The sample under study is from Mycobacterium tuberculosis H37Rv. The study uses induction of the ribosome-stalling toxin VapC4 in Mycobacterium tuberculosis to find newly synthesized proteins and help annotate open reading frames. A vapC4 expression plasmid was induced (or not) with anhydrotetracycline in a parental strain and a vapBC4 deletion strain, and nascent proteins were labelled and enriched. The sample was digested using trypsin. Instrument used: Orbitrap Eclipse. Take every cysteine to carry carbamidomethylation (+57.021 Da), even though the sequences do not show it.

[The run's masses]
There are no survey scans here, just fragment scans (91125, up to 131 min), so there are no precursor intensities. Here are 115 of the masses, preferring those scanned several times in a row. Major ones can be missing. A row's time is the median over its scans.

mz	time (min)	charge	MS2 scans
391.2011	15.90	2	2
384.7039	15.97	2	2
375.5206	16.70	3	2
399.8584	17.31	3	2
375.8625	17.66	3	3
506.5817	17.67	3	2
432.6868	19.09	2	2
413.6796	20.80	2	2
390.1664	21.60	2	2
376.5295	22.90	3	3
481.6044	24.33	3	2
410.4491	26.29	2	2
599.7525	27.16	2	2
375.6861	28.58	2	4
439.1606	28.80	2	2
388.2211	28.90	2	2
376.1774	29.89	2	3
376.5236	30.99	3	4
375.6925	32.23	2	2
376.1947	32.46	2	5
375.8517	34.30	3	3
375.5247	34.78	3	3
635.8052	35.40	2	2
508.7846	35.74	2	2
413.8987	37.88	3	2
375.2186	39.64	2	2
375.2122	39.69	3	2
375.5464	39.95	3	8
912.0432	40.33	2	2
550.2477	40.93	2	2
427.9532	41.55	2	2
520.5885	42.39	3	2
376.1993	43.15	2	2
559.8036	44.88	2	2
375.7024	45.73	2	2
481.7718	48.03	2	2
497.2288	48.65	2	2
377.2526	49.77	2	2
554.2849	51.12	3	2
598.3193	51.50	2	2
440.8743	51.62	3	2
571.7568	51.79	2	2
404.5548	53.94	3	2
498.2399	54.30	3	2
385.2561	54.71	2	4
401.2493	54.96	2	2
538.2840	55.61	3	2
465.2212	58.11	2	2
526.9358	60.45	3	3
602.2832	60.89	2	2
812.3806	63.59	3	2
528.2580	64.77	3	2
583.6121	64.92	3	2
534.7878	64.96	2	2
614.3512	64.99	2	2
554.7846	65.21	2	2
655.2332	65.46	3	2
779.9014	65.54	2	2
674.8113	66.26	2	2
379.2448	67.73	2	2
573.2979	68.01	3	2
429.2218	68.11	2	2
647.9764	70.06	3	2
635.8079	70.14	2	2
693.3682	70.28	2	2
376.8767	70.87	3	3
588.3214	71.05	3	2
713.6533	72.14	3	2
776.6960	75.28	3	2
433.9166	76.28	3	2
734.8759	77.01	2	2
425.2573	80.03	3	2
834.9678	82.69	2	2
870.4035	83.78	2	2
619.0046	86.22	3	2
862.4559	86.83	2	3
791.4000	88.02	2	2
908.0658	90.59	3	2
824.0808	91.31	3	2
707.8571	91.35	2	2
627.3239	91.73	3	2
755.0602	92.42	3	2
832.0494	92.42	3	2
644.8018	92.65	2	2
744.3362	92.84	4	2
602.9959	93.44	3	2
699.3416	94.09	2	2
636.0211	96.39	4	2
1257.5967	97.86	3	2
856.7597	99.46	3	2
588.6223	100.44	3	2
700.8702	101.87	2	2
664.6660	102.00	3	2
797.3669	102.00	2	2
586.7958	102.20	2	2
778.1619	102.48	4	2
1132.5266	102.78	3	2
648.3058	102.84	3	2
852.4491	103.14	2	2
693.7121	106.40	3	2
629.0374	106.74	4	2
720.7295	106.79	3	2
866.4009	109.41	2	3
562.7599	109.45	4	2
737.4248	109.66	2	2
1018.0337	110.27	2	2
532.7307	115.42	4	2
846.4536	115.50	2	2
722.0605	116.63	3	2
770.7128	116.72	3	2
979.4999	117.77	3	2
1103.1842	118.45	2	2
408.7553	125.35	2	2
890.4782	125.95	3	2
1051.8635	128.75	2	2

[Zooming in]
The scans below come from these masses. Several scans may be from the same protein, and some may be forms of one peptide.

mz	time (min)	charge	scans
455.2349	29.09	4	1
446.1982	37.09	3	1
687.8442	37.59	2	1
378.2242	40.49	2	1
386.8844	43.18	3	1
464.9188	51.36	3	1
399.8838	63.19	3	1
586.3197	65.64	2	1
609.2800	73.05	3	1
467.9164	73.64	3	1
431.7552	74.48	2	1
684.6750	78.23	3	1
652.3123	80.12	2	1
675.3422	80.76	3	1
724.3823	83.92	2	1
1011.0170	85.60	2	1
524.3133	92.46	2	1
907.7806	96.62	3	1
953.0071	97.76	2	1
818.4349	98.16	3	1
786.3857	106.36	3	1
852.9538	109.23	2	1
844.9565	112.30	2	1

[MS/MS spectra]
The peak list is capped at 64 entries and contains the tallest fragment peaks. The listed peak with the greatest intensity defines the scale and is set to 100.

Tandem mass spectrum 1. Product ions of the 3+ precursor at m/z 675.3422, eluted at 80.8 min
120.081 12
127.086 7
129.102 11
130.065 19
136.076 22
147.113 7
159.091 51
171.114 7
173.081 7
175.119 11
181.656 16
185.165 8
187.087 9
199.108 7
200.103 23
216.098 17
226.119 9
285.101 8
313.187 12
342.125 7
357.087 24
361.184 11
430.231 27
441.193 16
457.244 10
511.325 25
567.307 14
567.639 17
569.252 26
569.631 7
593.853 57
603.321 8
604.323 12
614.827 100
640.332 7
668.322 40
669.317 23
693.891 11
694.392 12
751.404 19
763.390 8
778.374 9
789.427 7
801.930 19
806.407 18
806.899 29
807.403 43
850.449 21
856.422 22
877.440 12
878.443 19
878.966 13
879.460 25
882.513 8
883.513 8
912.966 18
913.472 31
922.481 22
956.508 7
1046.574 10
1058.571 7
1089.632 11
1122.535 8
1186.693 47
Identified fragments: 175.119 -> y(1) +R, 361.184 -> y(3) +GE, 878.443 -> y(7), 614.827 -> y(10)^2 +PRP, 778.374 -> y(13)^2 +PDD, 806.899 -> y(14)^2 +G, 856.422 -> y(15)^2 +V, 912.966 -> y(16)^2 +L, 200.103 -> b(2) +AQ, 313.187 -> b(3) +L, 159.091 -> W immonium, 807.403 -> y(14)^2 iso1, 913.472 -> y(16)^2 iso1
What it could be:
* AQLVGPDDPRPW[+3.9949]LVDGER (unlikely)

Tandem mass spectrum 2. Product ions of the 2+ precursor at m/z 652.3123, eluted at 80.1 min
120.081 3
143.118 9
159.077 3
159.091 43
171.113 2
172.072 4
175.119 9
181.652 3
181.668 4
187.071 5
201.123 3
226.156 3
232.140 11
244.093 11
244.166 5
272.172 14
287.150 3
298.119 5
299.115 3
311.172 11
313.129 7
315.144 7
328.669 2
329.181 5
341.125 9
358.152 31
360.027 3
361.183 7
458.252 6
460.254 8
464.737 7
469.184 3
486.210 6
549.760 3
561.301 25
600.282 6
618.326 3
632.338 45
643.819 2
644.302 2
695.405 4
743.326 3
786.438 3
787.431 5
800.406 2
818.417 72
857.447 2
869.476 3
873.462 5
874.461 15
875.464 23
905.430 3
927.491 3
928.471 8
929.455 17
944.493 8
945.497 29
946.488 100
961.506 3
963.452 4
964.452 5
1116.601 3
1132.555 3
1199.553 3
Identified fragments: 175.119 -> y(1) +R, 232.140 -> y(2) +G, 361.183 -> y(3) +E, 460.254 -> y(4) +V, 561.301 -> y(5) +T, 632.338 -> y(6) +A, 818.417 -> y(7) +W, 1132.555 -> y(9) +WQ, 172.072 -> b(2) +NG, 358.152 -> b(3) +W, 486.210 -> b(4) +Q, 743.326 -> b(6) +WA, 800.406 -> y(7)-18, 928.471 -> y(8)-18, 929.455 -> y(8)-17, 464.737 -> y(8)-18^2, 341.125 -> b(3)-17, 469.184 -> b(4)-17, 201.123 -> int. TV, 287.150 -> int. WQ-28, 315.144 -> int. WQ, 159.091 -> W immonium
What it could be:
* NGWQWATVEGR (confident)
Likely interfering peptide: ADGIASNTLWPR (2+, m/z 650.84): 187.071 -> b(2), 244.093 -> b(3), 272.172 -> y(2), 458.252 -> y(3), 873.462 -> y(7), 944.493 -> y(8)

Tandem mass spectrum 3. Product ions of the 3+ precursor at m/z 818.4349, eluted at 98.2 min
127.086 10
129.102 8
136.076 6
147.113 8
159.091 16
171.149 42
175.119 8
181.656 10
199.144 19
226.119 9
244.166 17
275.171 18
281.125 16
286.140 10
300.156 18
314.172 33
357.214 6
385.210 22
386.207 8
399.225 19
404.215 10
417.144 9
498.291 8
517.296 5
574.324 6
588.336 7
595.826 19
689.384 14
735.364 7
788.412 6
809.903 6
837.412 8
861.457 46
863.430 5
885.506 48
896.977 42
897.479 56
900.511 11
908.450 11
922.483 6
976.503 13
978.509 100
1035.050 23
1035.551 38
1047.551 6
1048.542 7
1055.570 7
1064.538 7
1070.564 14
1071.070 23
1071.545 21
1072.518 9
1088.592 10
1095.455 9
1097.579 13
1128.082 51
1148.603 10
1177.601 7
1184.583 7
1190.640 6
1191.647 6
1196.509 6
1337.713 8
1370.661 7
Identified fragments: 147.113 -> y(1) +K, 275.171 -> y(3) +GA, 404.215 -> y(4) +E, 517.296 -> y(5) +L, 588.336 -> y(6) +A, 689.384 -> y(7) +T, 885.506 -> y(9) +PV, 1097.579 -> y(11) +PD, 861.457 -> y(16)^2, 896.977 -> y(17)^2 +A, 978.509 -> y(18)^2 +Y, 1035.050 -> y(19)^2 +L, 1070.564 -> y(20)^2 +A, 1128.082 -> y(21)^2 +D, 199.144 -> b(2) +VV, 314.172 -> b(3) +D, 385.210 -> b(4) +A, 498.291 -> b(5) +L, 129.102 -> y(1)-18, 386.207 -> y(4)-18, 171.149 -> a(2), 357.214 -> a(4), 286.140 -> int. VDA, 300.156 -> int. DAL, 399.225 -> int. VDAL, 136.076 -> Y immonium, 897.479 -> y(17)^2 iso1, 1035.551 -> y(19)^2 iso1, 1071.070 -> y(20)^2 iso1
What it could be:
* VVDALYAPLREEPDPVTALEGAK (confident)

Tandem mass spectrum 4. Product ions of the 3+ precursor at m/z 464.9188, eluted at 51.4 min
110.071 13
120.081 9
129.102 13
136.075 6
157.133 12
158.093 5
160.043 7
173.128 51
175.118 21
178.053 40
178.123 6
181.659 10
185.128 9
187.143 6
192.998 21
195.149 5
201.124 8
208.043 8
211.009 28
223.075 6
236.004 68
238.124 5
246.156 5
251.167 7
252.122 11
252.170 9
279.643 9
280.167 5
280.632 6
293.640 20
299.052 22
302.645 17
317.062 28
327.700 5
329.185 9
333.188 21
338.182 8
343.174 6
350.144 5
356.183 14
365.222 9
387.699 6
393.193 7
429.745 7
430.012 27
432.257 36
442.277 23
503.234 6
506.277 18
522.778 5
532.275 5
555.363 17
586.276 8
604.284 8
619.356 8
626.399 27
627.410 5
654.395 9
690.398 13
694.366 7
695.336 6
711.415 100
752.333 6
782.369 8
Identified fragments: 175.118 -> y(1) +R, 246.156 -> y(2) +A, 393.193 -> y(3) +M[+15.9949], 506.277 -> y(4) +L, 619.356 -> y(5) +I, 690.398 -> y(6) +A, 503.234 -> b(4), 252.122 -> b(4)^2, 604.284 -> b(5) +T, 302.645 -> b(5)^2, 387.699 -> b(7)^2 +VA, 158.093 -> y(1)-17, 442.277 -> y(4)-64, 555.363 -> y(5)-64, 626.399 -> y(6)-64, 356.183 -> b(3)-18, 586.276 -> b(5)-18, 293.640 -> b(5)-18^2, 343.174 -> b(6)-18^2, 110.071 -> H immonium
What it could be:
* HVHETVAILM[+15.9949]AR (confident)

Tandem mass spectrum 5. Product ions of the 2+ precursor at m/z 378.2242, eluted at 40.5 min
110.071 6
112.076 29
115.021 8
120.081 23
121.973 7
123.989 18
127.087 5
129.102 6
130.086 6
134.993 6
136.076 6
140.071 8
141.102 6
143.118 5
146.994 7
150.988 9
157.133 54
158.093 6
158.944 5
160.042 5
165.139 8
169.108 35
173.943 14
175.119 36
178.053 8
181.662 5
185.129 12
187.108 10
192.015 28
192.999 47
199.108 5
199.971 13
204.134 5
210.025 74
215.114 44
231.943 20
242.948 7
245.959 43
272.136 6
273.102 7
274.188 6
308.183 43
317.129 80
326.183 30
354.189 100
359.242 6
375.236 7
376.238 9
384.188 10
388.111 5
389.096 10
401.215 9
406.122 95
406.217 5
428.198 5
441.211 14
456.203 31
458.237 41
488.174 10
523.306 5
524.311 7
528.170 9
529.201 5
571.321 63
Identified fragments: 175.119 -> y(1) +R, 401.215 -> y(3) +PE, 458.237 -> y(4) +G, 571.321 -> y(5) +L, 185.129 -> b(2) +AI, 158.093 -> y(1)-17, 384.188 -> y(3)-17, 441.211 -> y(4)-17, 157.133 -> a(2)
What it could be:
* AILGPER (probable)

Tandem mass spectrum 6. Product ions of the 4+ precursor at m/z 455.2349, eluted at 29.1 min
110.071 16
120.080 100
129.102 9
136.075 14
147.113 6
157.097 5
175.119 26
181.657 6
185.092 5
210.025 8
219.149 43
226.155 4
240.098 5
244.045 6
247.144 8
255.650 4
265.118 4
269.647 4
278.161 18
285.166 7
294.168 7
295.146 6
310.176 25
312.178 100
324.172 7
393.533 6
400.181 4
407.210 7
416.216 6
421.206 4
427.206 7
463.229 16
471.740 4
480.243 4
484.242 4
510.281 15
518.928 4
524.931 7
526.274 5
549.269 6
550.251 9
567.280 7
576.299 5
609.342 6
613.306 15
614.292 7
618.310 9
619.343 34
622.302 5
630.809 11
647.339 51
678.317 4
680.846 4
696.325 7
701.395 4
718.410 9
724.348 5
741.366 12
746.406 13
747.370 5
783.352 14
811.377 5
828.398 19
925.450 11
Identified fragments: 175.119 -> y(1) +R, 312.178 -> y(2) +H, 427.206 -> y(3) +D, 526.274 -> y(4) +V, 613.306 -> y(5) +S, 741.366 -> y(6) +Q, 828.398 -> y(7) +S, 925.450 -> y(8) +P, 463.229 -> y(8)^2, 247.144 -> b(2) +FV, 294.168 -> y(2)-18, 811.377 -> y(7)-17, 219.149 -> a(2), 157.097 -> int. PS-28, 185.092 -> int. PS, 285.166 -> int. AGR, 400.181 -> int. PSQS, 110.071 -> H immonium, 120.080 -> F immonium
What it could be:
* FVAGRPQHPSQSVDHR (confident)

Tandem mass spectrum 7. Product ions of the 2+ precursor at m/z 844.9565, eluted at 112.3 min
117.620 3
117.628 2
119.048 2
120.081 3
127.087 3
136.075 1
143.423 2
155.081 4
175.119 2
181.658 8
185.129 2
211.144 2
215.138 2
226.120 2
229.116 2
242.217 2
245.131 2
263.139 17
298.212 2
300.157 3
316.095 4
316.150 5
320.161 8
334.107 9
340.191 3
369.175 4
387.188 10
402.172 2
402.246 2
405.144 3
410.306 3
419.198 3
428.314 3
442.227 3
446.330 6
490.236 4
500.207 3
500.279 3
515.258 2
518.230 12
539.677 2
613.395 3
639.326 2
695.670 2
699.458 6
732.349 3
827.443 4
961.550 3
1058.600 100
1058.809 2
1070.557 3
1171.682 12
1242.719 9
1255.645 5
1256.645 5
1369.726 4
Identified fragments: 175.119 -> y(1) +R, 402.246 -> y(4) +AGV, 699.458 -> y(7) +VVV, 961.550 -> y(9) +FD, 1058.600 -> y(10) +P, 1171.682 -> y(11) +I, 1242.719 -> y(12) +A, 334.107 -> b(3) +MSD, 518.230 -> b(5) +LA, 316.095 -> b(3)-18, 490.236 -> a(5), 185.129 -> int. LA, 211.144 -> int. IP, 298.212 -> int. LAI, 300.157 -> int. DLA, 316.150 -> int. SDL, 387.188 -> int. SDLA, 120.081 -> F immonium
What it could be:
* MSDLAIPFDVVVAGVR (confident)

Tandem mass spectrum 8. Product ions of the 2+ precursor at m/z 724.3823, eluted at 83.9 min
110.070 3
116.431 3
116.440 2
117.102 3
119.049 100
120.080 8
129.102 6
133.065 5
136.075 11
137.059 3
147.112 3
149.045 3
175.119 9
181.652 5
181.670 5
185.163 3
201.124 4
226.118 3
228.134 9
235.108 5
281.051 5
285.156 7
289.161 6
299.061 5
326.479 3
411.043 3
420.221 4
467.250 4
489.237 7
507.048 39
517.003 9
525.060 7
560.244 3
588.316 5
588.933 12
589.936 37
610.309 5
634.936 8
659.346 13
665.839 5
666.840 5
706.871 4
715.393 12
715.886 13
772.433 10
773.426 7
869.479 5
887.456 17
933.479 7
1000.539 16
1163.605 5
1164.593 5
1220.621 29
Identified fragments: 175.119 -> y(1) +R, 289.161 -> y(3) +GG, 489.237 -> y(5) +AE, 588.316 -> y(6) +V, 659.346 -> y(7) +A, 772.433 -> y(8) +L, 887.456 -> y(9) +D, 1000.539 -> y(10) +L, 1163.605 -> y(11) +Y, 1220.621 -> y(12) +G, 228.134 -> b(2) +VQ, 285.156 -> b(3) +G, 665.839 -> y(13)-18^2, 136.075 -> Y immonium
What it could be:
* VQGYLDLAVAEGGR (confident)

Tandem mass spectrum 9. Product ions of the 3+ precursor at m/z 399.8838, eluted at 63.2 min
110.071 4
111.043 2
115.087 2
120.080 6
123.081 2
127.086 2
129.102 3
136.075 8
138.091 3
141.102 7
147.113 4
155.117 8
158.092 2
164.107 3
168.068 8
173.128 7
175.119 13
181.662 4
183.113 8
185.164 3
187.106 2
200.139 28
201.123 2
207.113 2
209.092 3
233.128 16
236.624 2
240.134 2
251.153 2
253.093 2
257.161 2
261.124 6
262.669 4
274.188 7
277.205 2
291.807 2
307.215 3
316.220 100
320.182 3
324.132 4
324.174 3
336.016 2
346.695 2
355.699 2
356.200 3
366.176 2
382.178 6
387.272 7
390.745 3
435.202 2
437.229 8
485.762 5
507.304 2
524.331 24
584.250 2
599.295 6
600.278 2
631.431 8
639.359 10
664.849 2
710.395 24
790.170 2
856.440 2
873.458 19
Identified fragments: 175.119 -> y(1) +R, 274.188 -> y(2) +V, 387.272 -> y(3) +L, 524.331 -> y(4) +H, 262.669 -> y(4)^2, 639.359 -> y(5) +D, 320.182 -> y(5)^2, 710.395 -> y(6) +A, 355.699 -> y(6)^2, 873.458 -> y(7) +Y, 437.229 -> y(7)^2, 485.762 -> y(8)^2 +P, 324.174 -> y(8)^3, 158.092 -> y(1)-17, 257.161 -> y(2)-17, 507.304 -> y(4)-17, 346.695 -> y(6)-18^2, 856.440 -> y(7)-17, 200.139 -> a(2), 233.128 -> int. PY-28, 253.093 -> int. DH, 261.124 -> int. PY, 324.132 -> int. ADH, 366.176 -> int. DHL, 584.250 -> int. PYADH, 110.071 -> H immonium, 136.075 -> Y immonium
What it could be:
* NLPYADHLVR (confident)

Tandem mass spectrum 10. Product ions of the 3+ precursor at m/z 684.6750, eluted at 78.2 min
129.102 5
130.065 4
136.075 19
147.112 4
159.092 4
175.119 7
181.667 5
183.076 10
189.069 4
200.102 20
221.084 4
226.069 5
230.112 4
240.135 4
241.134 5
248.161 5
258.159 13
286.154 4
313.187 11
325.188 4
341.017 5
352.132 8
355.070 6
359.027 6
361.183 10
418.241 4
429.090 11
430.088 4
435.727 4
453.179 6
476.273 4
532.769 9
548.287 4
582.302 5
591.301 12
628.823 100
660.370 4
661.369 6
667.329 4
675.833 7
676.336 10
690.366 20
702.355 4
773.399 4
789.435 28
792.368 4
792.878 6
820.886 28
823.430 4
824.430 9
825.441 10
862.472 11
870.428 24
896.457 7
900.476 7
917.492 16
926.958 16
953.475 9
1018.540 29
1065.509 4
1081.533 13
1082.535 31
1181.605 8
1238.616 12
Identified fragments: 175.119 -> y(1) +R, 361.183 -> y(3) +GE, 628.823 -> y(10)^2, 792.368 -> y(13)^2 +PDD, 820.886 -> y(14)^2 +G, 870.428 -> y(15)^2 +V, 926.958 -> y(16)^2 +L, 200.102 -> b(2) +AQ, 313.187 -> b(3) +L, 286.154 -> y(2)-18, 1238.616 -> y(10)-18, 183.076 -> b(2)-17, 159.092 -> W immonium
What it could be:
* AQLVGPDDPRPW[+31.9898]LVDGER (unlikely)

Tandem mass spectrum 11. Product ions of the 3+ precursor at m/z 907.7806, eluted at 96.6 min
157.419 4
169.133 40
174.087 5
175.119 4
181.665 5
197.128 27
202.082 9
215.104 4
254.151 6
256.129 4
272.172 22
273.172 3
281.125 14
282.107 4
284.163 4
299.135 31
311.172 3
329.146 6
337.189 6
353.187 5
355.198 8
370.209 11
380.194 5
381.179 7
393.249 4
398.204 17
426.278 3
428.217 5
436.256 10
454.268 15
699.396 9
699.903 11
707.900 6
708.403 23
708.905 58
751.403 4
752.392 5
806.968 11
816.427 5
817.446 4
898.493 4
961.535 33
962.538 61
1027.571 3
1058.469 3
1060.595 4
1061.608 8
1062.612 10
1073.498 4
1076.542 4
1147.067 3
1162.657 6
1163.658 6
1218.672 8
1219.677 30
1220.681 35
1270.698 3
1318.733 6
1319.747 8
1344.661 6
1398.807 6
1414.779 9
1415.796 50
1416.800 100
Identified fragments: 175.119 -> y(1) +R, 272.172 -> y(2) +P, 1344.661 -> y(12), 1147.067 -> y(22)^2, 215.104 -> b(2) +DV, 329.146 -> b(3) +N, 428.217 -> b(4) +V, 1073.498 -> y(9)-18
What it could be:
* DVNVVDAASFSSAIPGVLHHETSDPR isolated at M+1 (unlikely)

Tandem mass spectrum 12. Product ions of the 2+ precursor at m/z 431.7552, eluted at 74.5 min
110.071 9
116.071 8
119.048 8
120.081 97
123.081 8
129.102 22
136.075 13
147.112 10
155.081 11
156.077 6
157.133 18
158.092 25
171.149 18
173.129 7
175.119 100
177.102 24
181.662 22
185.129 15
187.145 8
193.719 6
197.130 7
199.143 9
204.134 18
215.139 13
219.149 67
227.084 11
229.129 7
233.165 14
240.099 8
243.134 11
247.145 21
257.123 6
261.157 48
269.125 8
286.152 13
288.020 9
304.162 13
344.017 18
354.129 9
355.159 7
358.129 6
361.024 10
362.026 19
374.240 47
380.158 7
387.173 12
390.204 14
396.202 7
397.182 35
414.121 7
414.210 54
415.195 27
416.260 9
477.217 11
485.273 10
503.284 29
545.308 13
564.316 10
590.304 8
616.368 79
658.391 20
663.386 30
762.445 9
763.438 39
Identified fragments: 147.112 -> y(1) +K, 204.134 -> y(2) +G, 261.157 -> y(3) +G, 374.240 -> y(4) +L, 503.284 -> y(5) +E, 616.368 -> y(6) +L, 763.438 -> y(7) +F, 247.145 -> b(2) +VF, 129.102 -> y(1)-18, 485.273 -> y(5)-18, 219.149 -> a(2), 390.204 -> int. FLE, 120.081 -> F immonium
What it could be:
* VFLELGGK (confident)

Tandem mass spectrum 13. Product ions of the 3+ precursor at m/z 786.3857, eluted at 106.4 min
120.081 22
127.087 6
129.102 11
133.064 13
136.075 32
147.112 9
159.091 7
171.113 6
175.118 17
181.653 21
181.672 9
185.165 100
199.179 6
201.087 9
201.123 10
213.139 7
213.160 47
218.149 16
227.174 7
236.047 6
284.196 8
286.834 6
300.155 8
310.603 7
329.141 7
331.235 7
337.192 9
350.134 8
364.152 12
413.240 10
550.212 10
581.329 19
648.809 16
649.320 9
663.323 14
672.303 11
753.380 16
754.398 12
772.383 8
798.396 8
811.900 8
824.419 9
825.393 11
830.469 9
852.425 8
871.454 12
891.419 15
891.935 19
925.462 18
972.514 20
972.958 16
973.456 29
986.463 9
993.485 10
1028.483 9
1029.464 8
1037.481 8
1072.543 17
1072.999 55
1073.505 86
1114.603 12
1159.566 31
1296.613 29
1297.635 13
Identified fragments: 147.112 -> y(1) +K, 218.149 -> y(2) +A, 331.235 -> y(3) +L, 581.329 -> y(5) +SY, 753.380 -> y(7) +GD, 824.419 -> y(8) +A, 925.462 -> y(9) +T, 1072.543 -> y(10) +F, 1159.566 -> y(11) +S, 1296.613 -> y(12) +H, 648.809 -> y(12)^2, 798.396 -> y(14)^2 +IW, 891.419 -> y(16)^2 +AD, 972.958 -> y(17)^2 +Y, 1037.481 -> y(18)^2 +E, 1072.999 -> y(19)^2 +A, 213.160 -> b(2) +LV, 284.196 -> b(3) +A, 413.240 -> b(4) +E, 129.102 -> y(1)-18, 201.123 -> y(2)-17, 1028.483 -> y(18)-18^2, 185.165 -> a(2), 171.113 -> int. VA, 201.087 -> int. AE, 300.155 -> int. VAE, 350.134 -> int. YAD, 364.152 -> int. AEY, 120.081 -> F immonium, 136.075 -> Y immonium, 159.091 -> W immonium, 973.456 -> y(17)^2 iso1, 1073.505 -> y(19)^2 iso1
What it could be:
* LVAEYADIWHSFTAGDSYLAK (confident)

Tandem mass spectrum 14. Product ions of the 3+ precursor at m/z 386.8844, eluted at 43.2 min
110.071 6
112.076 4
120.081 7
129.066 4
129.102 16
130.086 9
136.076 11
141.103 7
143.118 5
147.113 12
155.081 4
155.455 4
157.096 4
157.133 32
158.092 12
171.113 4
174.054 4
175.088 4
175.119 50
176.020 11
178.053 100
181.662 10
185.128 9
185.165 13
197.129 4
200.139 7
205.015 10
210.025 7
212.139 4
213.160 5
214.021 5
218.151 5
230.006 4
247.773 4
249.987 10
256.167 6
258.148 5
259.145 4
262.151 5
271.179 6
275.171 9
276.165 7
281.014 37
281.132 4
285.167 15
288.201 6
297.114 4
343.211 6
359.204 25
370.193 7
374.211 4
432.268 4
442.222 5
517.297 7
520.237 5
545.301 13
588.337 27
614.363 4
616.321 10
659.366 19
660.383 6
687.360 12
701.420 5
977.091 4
Identified fragments: 175.119 -> y(1) +R, 262.151 -> y(2) +S, 359.204 -> y(3) +P, 614.363 -> y(6) +AAL, 285.167 -> b(2) +RQ, 616.321 -> b(5) +PYA, 687.360 -> b(6) +A, 158.092 -> y(1)-17, 659.366 -> a(6), 256.167 -> int. AAL, 136.076 -> Y immonium
What it could be:
* RQPYAALPSR (confident)

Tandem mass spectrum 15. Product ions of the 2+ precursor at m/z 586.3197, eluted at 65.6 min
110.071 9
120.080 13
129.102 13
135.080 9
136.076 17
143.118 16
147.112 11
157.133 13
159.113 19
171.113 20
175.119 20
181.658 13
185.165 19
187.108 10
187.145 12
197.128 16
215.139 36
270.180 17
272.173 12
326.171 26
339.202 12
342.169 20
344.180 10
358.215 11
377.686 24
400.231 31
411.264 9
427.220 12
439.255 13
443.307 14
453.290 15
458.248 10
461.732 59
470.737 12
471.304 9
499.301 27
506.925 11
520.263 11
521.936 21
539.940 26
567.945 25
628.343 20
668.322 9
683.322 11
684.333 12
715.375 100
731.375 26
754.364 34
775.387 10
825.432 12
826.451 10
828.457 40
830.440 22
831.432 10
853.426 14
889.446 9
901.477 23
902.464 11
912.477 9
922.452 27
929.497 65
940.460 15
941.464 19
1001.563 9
Identified fragments: 175.119 -> y(1) +R, 272.173 -> y(2) +P, 400.231 -> y(4) +GA, 499.301 -> y(5) +V, 628.343 -> y(6) +E, 715.375 -> y(7) +S, 828.457 -> y(8) +I, 929.497 -> y(9) +T, 344.180 -> b(3) +ELT, 912.477 -> y(9)-17, 326.171 -> b(3)-18, 439.255 -> b(4)-18, 215.139 -> a(2)
What it could be:
* ELTISEVGAPR (confident)
Likely interfering peptide: VAVAVDEIAAGR (2+, m/z 585.83): 171.113 -> b(2), 270.180 -> b(3), 731.375 -> y(7), 830.440 -> y(8), 901.477 -> y(9)

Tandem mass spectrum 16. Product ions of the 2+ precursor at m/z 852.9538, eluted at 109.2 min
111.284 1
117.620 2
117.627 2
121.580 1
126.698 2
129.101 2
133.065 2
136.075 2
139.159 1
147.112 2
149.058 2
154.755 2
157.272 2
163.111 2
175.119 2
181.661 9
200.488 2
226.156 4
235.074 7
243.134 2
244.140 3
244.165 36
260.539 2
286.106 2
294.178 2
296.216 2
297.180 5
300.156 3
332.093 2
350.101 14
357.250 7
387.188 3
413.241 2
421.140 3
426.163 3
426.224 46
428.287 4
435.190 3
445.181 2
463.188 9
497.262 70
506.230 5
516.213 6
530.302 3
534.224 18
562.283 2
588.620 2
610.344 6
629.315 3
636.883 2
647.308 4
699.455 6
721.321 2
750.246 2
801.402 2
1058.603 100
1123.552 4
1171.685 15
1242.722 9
Relative to scan 7, the neutral mass is about 15.99 Da heavier. Recurring here: scan 7's y(1), y(7), y(10), y(11) and y(12). Moved by the same mass: that scan's b(3) to 350.101, b(5) to 534.224.
Identified fragments: 175.119 -> y(1) +R, 699.455 -> y(7), 1058.603 -> y(10) +PFD, 1171.685 -> y(11) +I, 1242.722 -> y(12) +A, 235.074 -> b(2) +M[+15.9949]S, 350.101 -> b(3) +D, 463.188 -> b(4) +L, 534.224 -> b(5) +A, 647.308 -> b(6) +I, 286.106 -> b(3)-64, 332.093 -> b(3)-18, 445.181 -> b(4)-18, 516.213 -> b(5)-18, 435.190 -> a(4), 506.230 -> a(5), 300.156 -> int. DLA, 387.188 -> int. SDLA, 413.241 -> int. DLAI
What it could be:
* M[+15.9949]SDLAIPFDVVVAGVR (probable)

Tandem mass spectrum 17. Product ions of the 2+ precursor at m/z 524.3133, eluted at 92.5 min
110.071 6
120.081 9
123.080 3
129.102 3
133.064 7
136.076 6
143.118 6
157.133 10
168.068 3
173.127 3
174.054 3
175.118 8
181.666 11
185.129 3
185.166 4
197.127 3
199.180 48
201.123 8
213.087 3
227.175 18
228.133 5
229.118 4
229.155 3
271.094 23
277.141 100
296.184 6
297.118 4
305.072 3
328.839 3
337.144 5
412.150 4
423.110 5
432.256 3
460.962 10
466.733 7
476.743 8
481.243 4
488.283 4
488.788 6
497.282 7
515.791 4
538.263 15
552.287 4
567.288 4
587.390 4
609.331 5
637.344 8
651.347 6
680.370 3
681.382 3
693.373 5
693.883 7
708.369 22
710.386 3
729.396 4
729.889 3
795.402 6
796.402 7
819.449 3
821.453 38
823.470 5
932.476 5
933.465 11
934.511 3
Identified fragments: 481.243 -> y(4), 538.263 -> y(5) +G, 651.347 -> y(6) +I, 708.369 -> y(7) +G, 821.453 -> y(8) +L, 227.175 -> b(2) +LI, 129.102 -> y(1)-18, 199.180 -> a(2), 228.133 -> int. GIG
What it could be:
* LILGIGSGW[+3.9949]K (probable)

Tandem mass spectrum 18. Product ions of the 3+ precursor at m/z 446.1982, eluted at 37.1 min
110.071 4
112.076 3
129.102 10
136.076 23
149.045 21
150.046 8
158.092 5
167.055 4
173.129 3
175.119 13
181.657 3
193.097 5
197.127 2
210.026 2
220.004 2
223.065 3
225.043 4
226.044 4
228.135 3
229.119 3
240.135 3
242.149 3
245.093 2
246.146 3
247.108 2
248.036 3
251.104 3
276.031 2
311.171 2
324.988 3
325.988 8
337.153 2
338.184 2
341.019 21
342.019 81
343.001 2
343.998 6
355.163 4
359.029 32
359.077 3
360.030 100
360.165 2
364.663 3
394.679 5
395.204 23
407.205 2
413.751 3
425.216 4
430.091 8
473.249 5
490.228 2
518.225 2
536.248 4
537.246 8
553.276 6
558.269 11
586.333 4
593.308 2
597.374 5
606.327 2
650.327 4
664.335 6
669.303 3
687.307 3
Identified fragments: 175.119 -> y(1) +R, 338.184 -> y(2) +Y, 395.204 -> y(3) +G, 558.269 -> y(4) +Y, 687.307 -> y(5) +E, 158.092 -> y(1)-17, 669.303 -> y(5)-18, 240.135 -> b(2)-17, 355.163 -> b(3)-17, 518.225 -> b(4)-17, 136.076 -> Y immonium
What it could be:
* QKDYDEYGYR (confident)

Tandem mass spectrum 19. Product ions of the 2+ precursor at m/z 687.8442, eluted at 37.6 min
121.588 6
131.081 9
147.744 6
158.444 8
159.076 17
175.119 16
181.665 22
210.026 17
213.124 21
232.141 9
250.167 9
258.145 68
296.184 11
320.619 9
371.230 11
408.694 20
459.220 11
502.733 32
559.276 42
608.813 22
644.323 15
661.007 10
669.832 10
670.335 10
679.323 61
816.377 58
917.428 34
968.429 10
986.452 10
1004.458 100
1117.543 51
Identified fragments: 175.119 -> y(1) +R, 232.141 -> y(2) +G, 679.323 -> y(6), 816.377 -> y(7) +H, 408.694 -> y(7)^2, 917.428 -> y(8) +T, 459.220 -> y(8)^2, 1004.458 -> y(9) +S, 502.733 -> y(9)^2, 1117.543 -> y(10) +L, 559.276 -> y(10)^2, 608.813 -> y(11)^2 +V, 644.323 -> y(12)^2 +A, 159.076 -> b(2) +SA, 258.145 -> b(3) +V, 371.230 -> b(4) +L, 986.452 -> y(9)-18, 131.081 -> a(2)
What it could be:
* SAVLSTHCSTVGR (confident)

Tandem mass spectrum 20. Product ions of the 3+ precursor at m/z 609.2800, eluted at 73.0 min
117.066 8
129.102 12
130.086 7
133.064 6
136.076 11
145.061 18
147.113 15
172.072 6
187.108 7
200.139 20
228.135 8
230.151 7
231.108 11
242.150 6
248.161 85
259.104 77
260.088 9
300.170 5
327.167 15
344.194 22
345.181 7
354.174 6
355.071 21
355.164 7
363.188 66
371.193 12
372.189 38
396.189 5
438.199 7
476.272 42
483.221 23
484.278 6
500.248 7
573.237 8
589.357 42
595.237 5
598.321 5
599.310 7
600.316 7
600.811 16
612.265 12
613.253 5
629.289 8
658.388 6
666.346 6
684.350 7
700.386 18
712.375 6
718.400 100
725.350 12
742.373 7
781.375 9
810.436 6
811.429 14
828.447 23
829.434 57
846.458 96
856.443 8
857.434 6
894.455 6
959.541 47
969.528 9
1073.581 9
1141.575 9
Identified fragments: 147.113 -> y(1) +K, 666.346 -> y(6), 781.375 -> y(7) +D, 894.455 -> y(8) +L, 129.102 -> y(1)-18, 130.086 -> y(1)-17, 136.076 -> Y immonium
What it could be:
* HGSDFSATELDAEVGYK (probable)
Likely interfering peptide: SGNLQELIDTK (2+, m/z 609.32): 145.061 -> b(2), 248.161 -> y(2), 259.104 -> b(3), 363.188 -> y(3), 372.189 -> b(4), 476.272 -> y(4), 500.248 -> b(5), 589.357 -> y(5), 629.289 -> b(6), 718.400 -> y(6), 742.373 -> b(7), 846.458 -> y(7), 959.541 -> y(8), 1073.581 -> y(9)

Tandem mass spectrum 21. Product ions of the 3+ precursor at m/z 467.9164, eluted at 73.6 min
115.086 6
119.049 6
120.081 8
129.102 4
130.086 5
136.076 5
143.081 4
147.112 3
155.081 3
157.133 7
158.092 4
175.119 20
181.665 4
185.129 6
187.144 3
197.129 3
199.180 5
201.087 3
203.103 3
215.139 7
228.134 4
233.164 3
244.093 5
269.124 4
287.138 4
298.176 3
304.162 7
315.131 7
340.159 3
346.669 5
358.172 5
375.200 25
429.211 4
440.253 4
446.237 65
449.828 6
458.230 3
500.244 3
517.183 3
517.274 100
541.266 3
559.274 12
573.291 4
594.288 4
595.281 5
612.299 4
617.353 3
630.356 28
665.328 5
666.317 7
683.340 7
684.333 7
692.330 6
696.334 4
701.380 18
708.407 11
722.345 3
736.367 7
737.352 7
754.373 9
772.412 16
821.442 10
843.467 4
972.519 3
Identified fragments: 175.119 -> y(1) +R, 304.162 -> y(2) +E, 375.200 -> y(3) +A, 446.237 -> y(4) +A, 517.274 -> y(5) +A, 630.356 -> y(6) +L, 843.467 -> y(9) +AAA, 972.519 -> y(10) +E, 203.103 -> b(2) +TT, 559.274 -> b(5) +LNE, 158.092 -> y(1)-17, 287.138 -> y(2)-17, 358.172 -> y(3)-17, 429.211 -> y(4)-17, 500.244 -> y(5)-17, 298.176 -> b(3)-18, 541.266 -> b(5)-18, 612.299 -> b(6)-18, 683.340 -> b(7)-18, 754.373 -> b(8)-18, 115.086 -> int. AA-28, 143.081 -> int. AA, 157.133 -> int. AL-28, 185.129 -> int. AL, 187.144 -> int. TL-28, 197.129 -> int. TL-18, 201.087 -> int. EA, 215.139 -> int. TL, 228.134 -> int. LN, 244.093 -> int. NE, 315.131 -> int. NEA
What it could be:
* TTLNEAAALAAAER (confident)

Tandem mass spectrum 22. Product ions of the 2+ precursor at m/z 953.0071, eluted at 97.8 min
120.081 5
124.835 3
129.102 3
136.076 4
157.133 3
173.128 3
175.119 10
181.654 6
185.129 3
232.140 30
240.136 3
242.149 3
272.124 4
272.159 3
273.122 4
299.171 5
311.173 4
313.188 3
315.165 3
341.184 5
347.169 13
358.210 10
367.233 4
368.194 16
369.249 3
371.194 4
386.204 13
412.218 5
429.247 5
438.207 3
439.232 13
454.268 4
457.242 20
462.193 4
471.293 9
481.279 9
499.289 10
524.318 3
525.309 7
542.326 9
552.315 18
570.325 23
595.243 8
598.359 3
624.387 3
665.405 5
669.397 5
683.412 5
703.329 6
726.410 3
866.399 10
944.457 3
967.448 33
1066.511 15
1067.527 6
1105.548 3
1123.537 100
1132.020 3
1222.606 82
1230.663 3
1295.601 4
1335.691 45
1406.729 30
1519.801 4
Identified fragments: 175.119 -> y(1) +R, 232.140 -> y(2) +G, 347.169 -> y(3) +D, 462.193 -> y(4) +D, 703.329 -> y(6) +QL, 866.399 -> y(7) +Y, 967.448 -> y(8) +T, 1066.511 -> y(9) +V, 1123.537 -> y(10) +G, 1222.606 -> y(11) +V, 1335.691 -> y(12) +I, 1406.729 -> y(13) +A, 1519.801 -> y(14) +L, 185.129 -> b(2) +IA, 242.149 -> b(3) +G, 299.171 -> b(4) +G, 386.204 -> b(5) +S, 499.289 -> b(6) +L, 570.325 -> b(7) +A, 683.412 -> b(8) +I, 368.194 -> b(5)-18, 481.279 -> b(6)-18, 552.315 -> b(7)-18, 665.405 -> b(8)-18, 157.133 -> a(2), 358.210 -> a(5), 471.293 -> a(6), 542.326 -> a(7), 272.159 -> int. SLA, 273.122 -> int. AGGS, 315.165 -> int. GGSL, 369.249 -> int. IVGV, 136.076 -> Y immonium
What it could be:
* IAGGSLAIVGVTYQLDDGR (confident)

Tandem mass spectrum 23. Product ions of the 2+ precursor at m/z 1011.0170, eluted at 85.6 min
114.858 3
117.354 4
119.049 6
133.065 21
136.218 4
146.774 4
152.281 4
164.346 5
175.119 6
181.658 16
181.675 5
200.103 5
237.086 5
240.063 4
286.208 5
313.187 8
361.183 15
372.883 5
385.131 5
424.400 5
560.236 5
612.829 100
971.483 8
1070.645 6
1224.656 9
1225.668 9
Identified fragments: 175.119 -> y(1) +R, 361.183 -> y(3) +GE, 1224.656 -> y(10), 612.829 -> y(10)^2, 200.103 -> b(2) +AQ, 313.187 -> b(3) +L, 1225.668 -> y(10) iso1
What it could be:
* AQLVGPDDPRPWLVDGER isolated at M+1 (probable)

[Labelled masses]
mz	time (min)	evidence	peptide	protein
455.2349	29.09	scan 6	FVAGRPQHPSQSVDHR	mtcA2
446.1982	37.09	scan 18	QKDYDEYGYR	Possible oxidoreductase (P71701)
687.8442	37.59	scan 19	SAVLSTHCSTVGR	Possible oxidoreductase (P71701)
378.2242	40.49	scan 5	AILGPER	Conserved protein (I6YB49)
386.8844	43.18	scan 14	RQPYAALPSR	Conserved protein (I6YB49)
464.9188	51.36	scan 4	HVHETVAILM[+15.9949]AR	mtcA2
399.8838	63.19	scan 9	NLPYADHLVR	Conserved protein (I6YB49)
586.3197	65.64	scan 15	ELTISEVGAPR	aldA
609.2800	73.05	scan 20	HGSDFSATELDAEVGYK	Conserved protein (I6YB49)
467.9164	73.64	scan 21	TTLNEAAALAAAER	Conserved protein (O07754)
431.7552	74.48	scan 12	VFLELGGK	aldA
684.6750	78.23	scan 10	AQLVGPDDPRPW[+31.9898]LVDGER (only a guess)	Conserved protein (O07754), if the peptide is right
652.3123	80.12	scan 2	NGWQWATVEGR	Conserved protein (O07754)
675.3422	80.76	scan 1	AQLVGPDDPRPW[+3.9949]LVDGER (only a guess)	Conserved protein (O07754), if the peptide is right
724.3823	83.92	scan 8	VQGYLDLAVAEGGR	aldA
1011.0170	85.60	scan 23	AQLVGPDDPRPWLVDGER isolated at M+1	Conserved protein (O07754)
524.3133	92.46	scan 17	LILGIGSGW[+3.9949]K	Possible oxidoreductase (P71701)
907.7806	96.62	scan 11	DVNVVDAASFSSAIPGVLHHETSDPR isolated at M+1 (only a guess)	Conserved protein (I6YB49), if the peptide is right
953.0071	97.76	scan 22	IAGGSLAIVGVTYQLDDGR	mtcA2
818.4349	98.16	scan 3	VVDALYAPLREEPDPVTALEGAK	Conserved protein (I6YB49)
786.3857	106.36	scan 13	LVAEYADIWHSFTAGDSYLAK	Possible oxidoreductase (P71701)
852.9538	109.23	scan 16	M[+15.9949]SDLAIPFDVVVAGVR	Conserved protein (I6YB49)
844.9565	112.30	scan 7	MSDLAIPFDVVVAGVR	Conserved protein (I6YB49)

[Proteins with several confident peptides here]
- Scans 2, 21 and 23: 3 peptides of Conserved protein (Rv1875, O07754). These scans cover residues 2-15 and 74-102 of its 147 residues. Scans 1 and 10 may belong here too.
- Scans 3, 5, 7, 9, 14, 16 and 20: 6 peptides of Conserved protein (Rv3091, I6YB49). These scans cover residues 118-140, 161-177, 245-251, 284-309 and 466-475 of its 563 residues. Scan 11 may belong here too.
- Scans 4, 6 and 22: 3 peptides of Carbonic anhydrase 2 (mtcA2, P9WPJ9). These scans cover residues 20-35, 156-167 and 175-193 of its 207 residues.
- Scans 8, 12 and 15: 3 peptides of Probable aldehyde dehydrogenase NAD dependent AldA (Aldehyde dehydrogenase [NAD+]) (aldA, I6X9R9). These scans cover residues 90-100, 256-263 and 344-357 of its 489 residues.
- Scans 13, 17, 18 and 19: 4 peptides of Possible oxidoreductase (Rv0044c, P71701). These scans cover residues 109-128 and 176-209 of its 264 residues.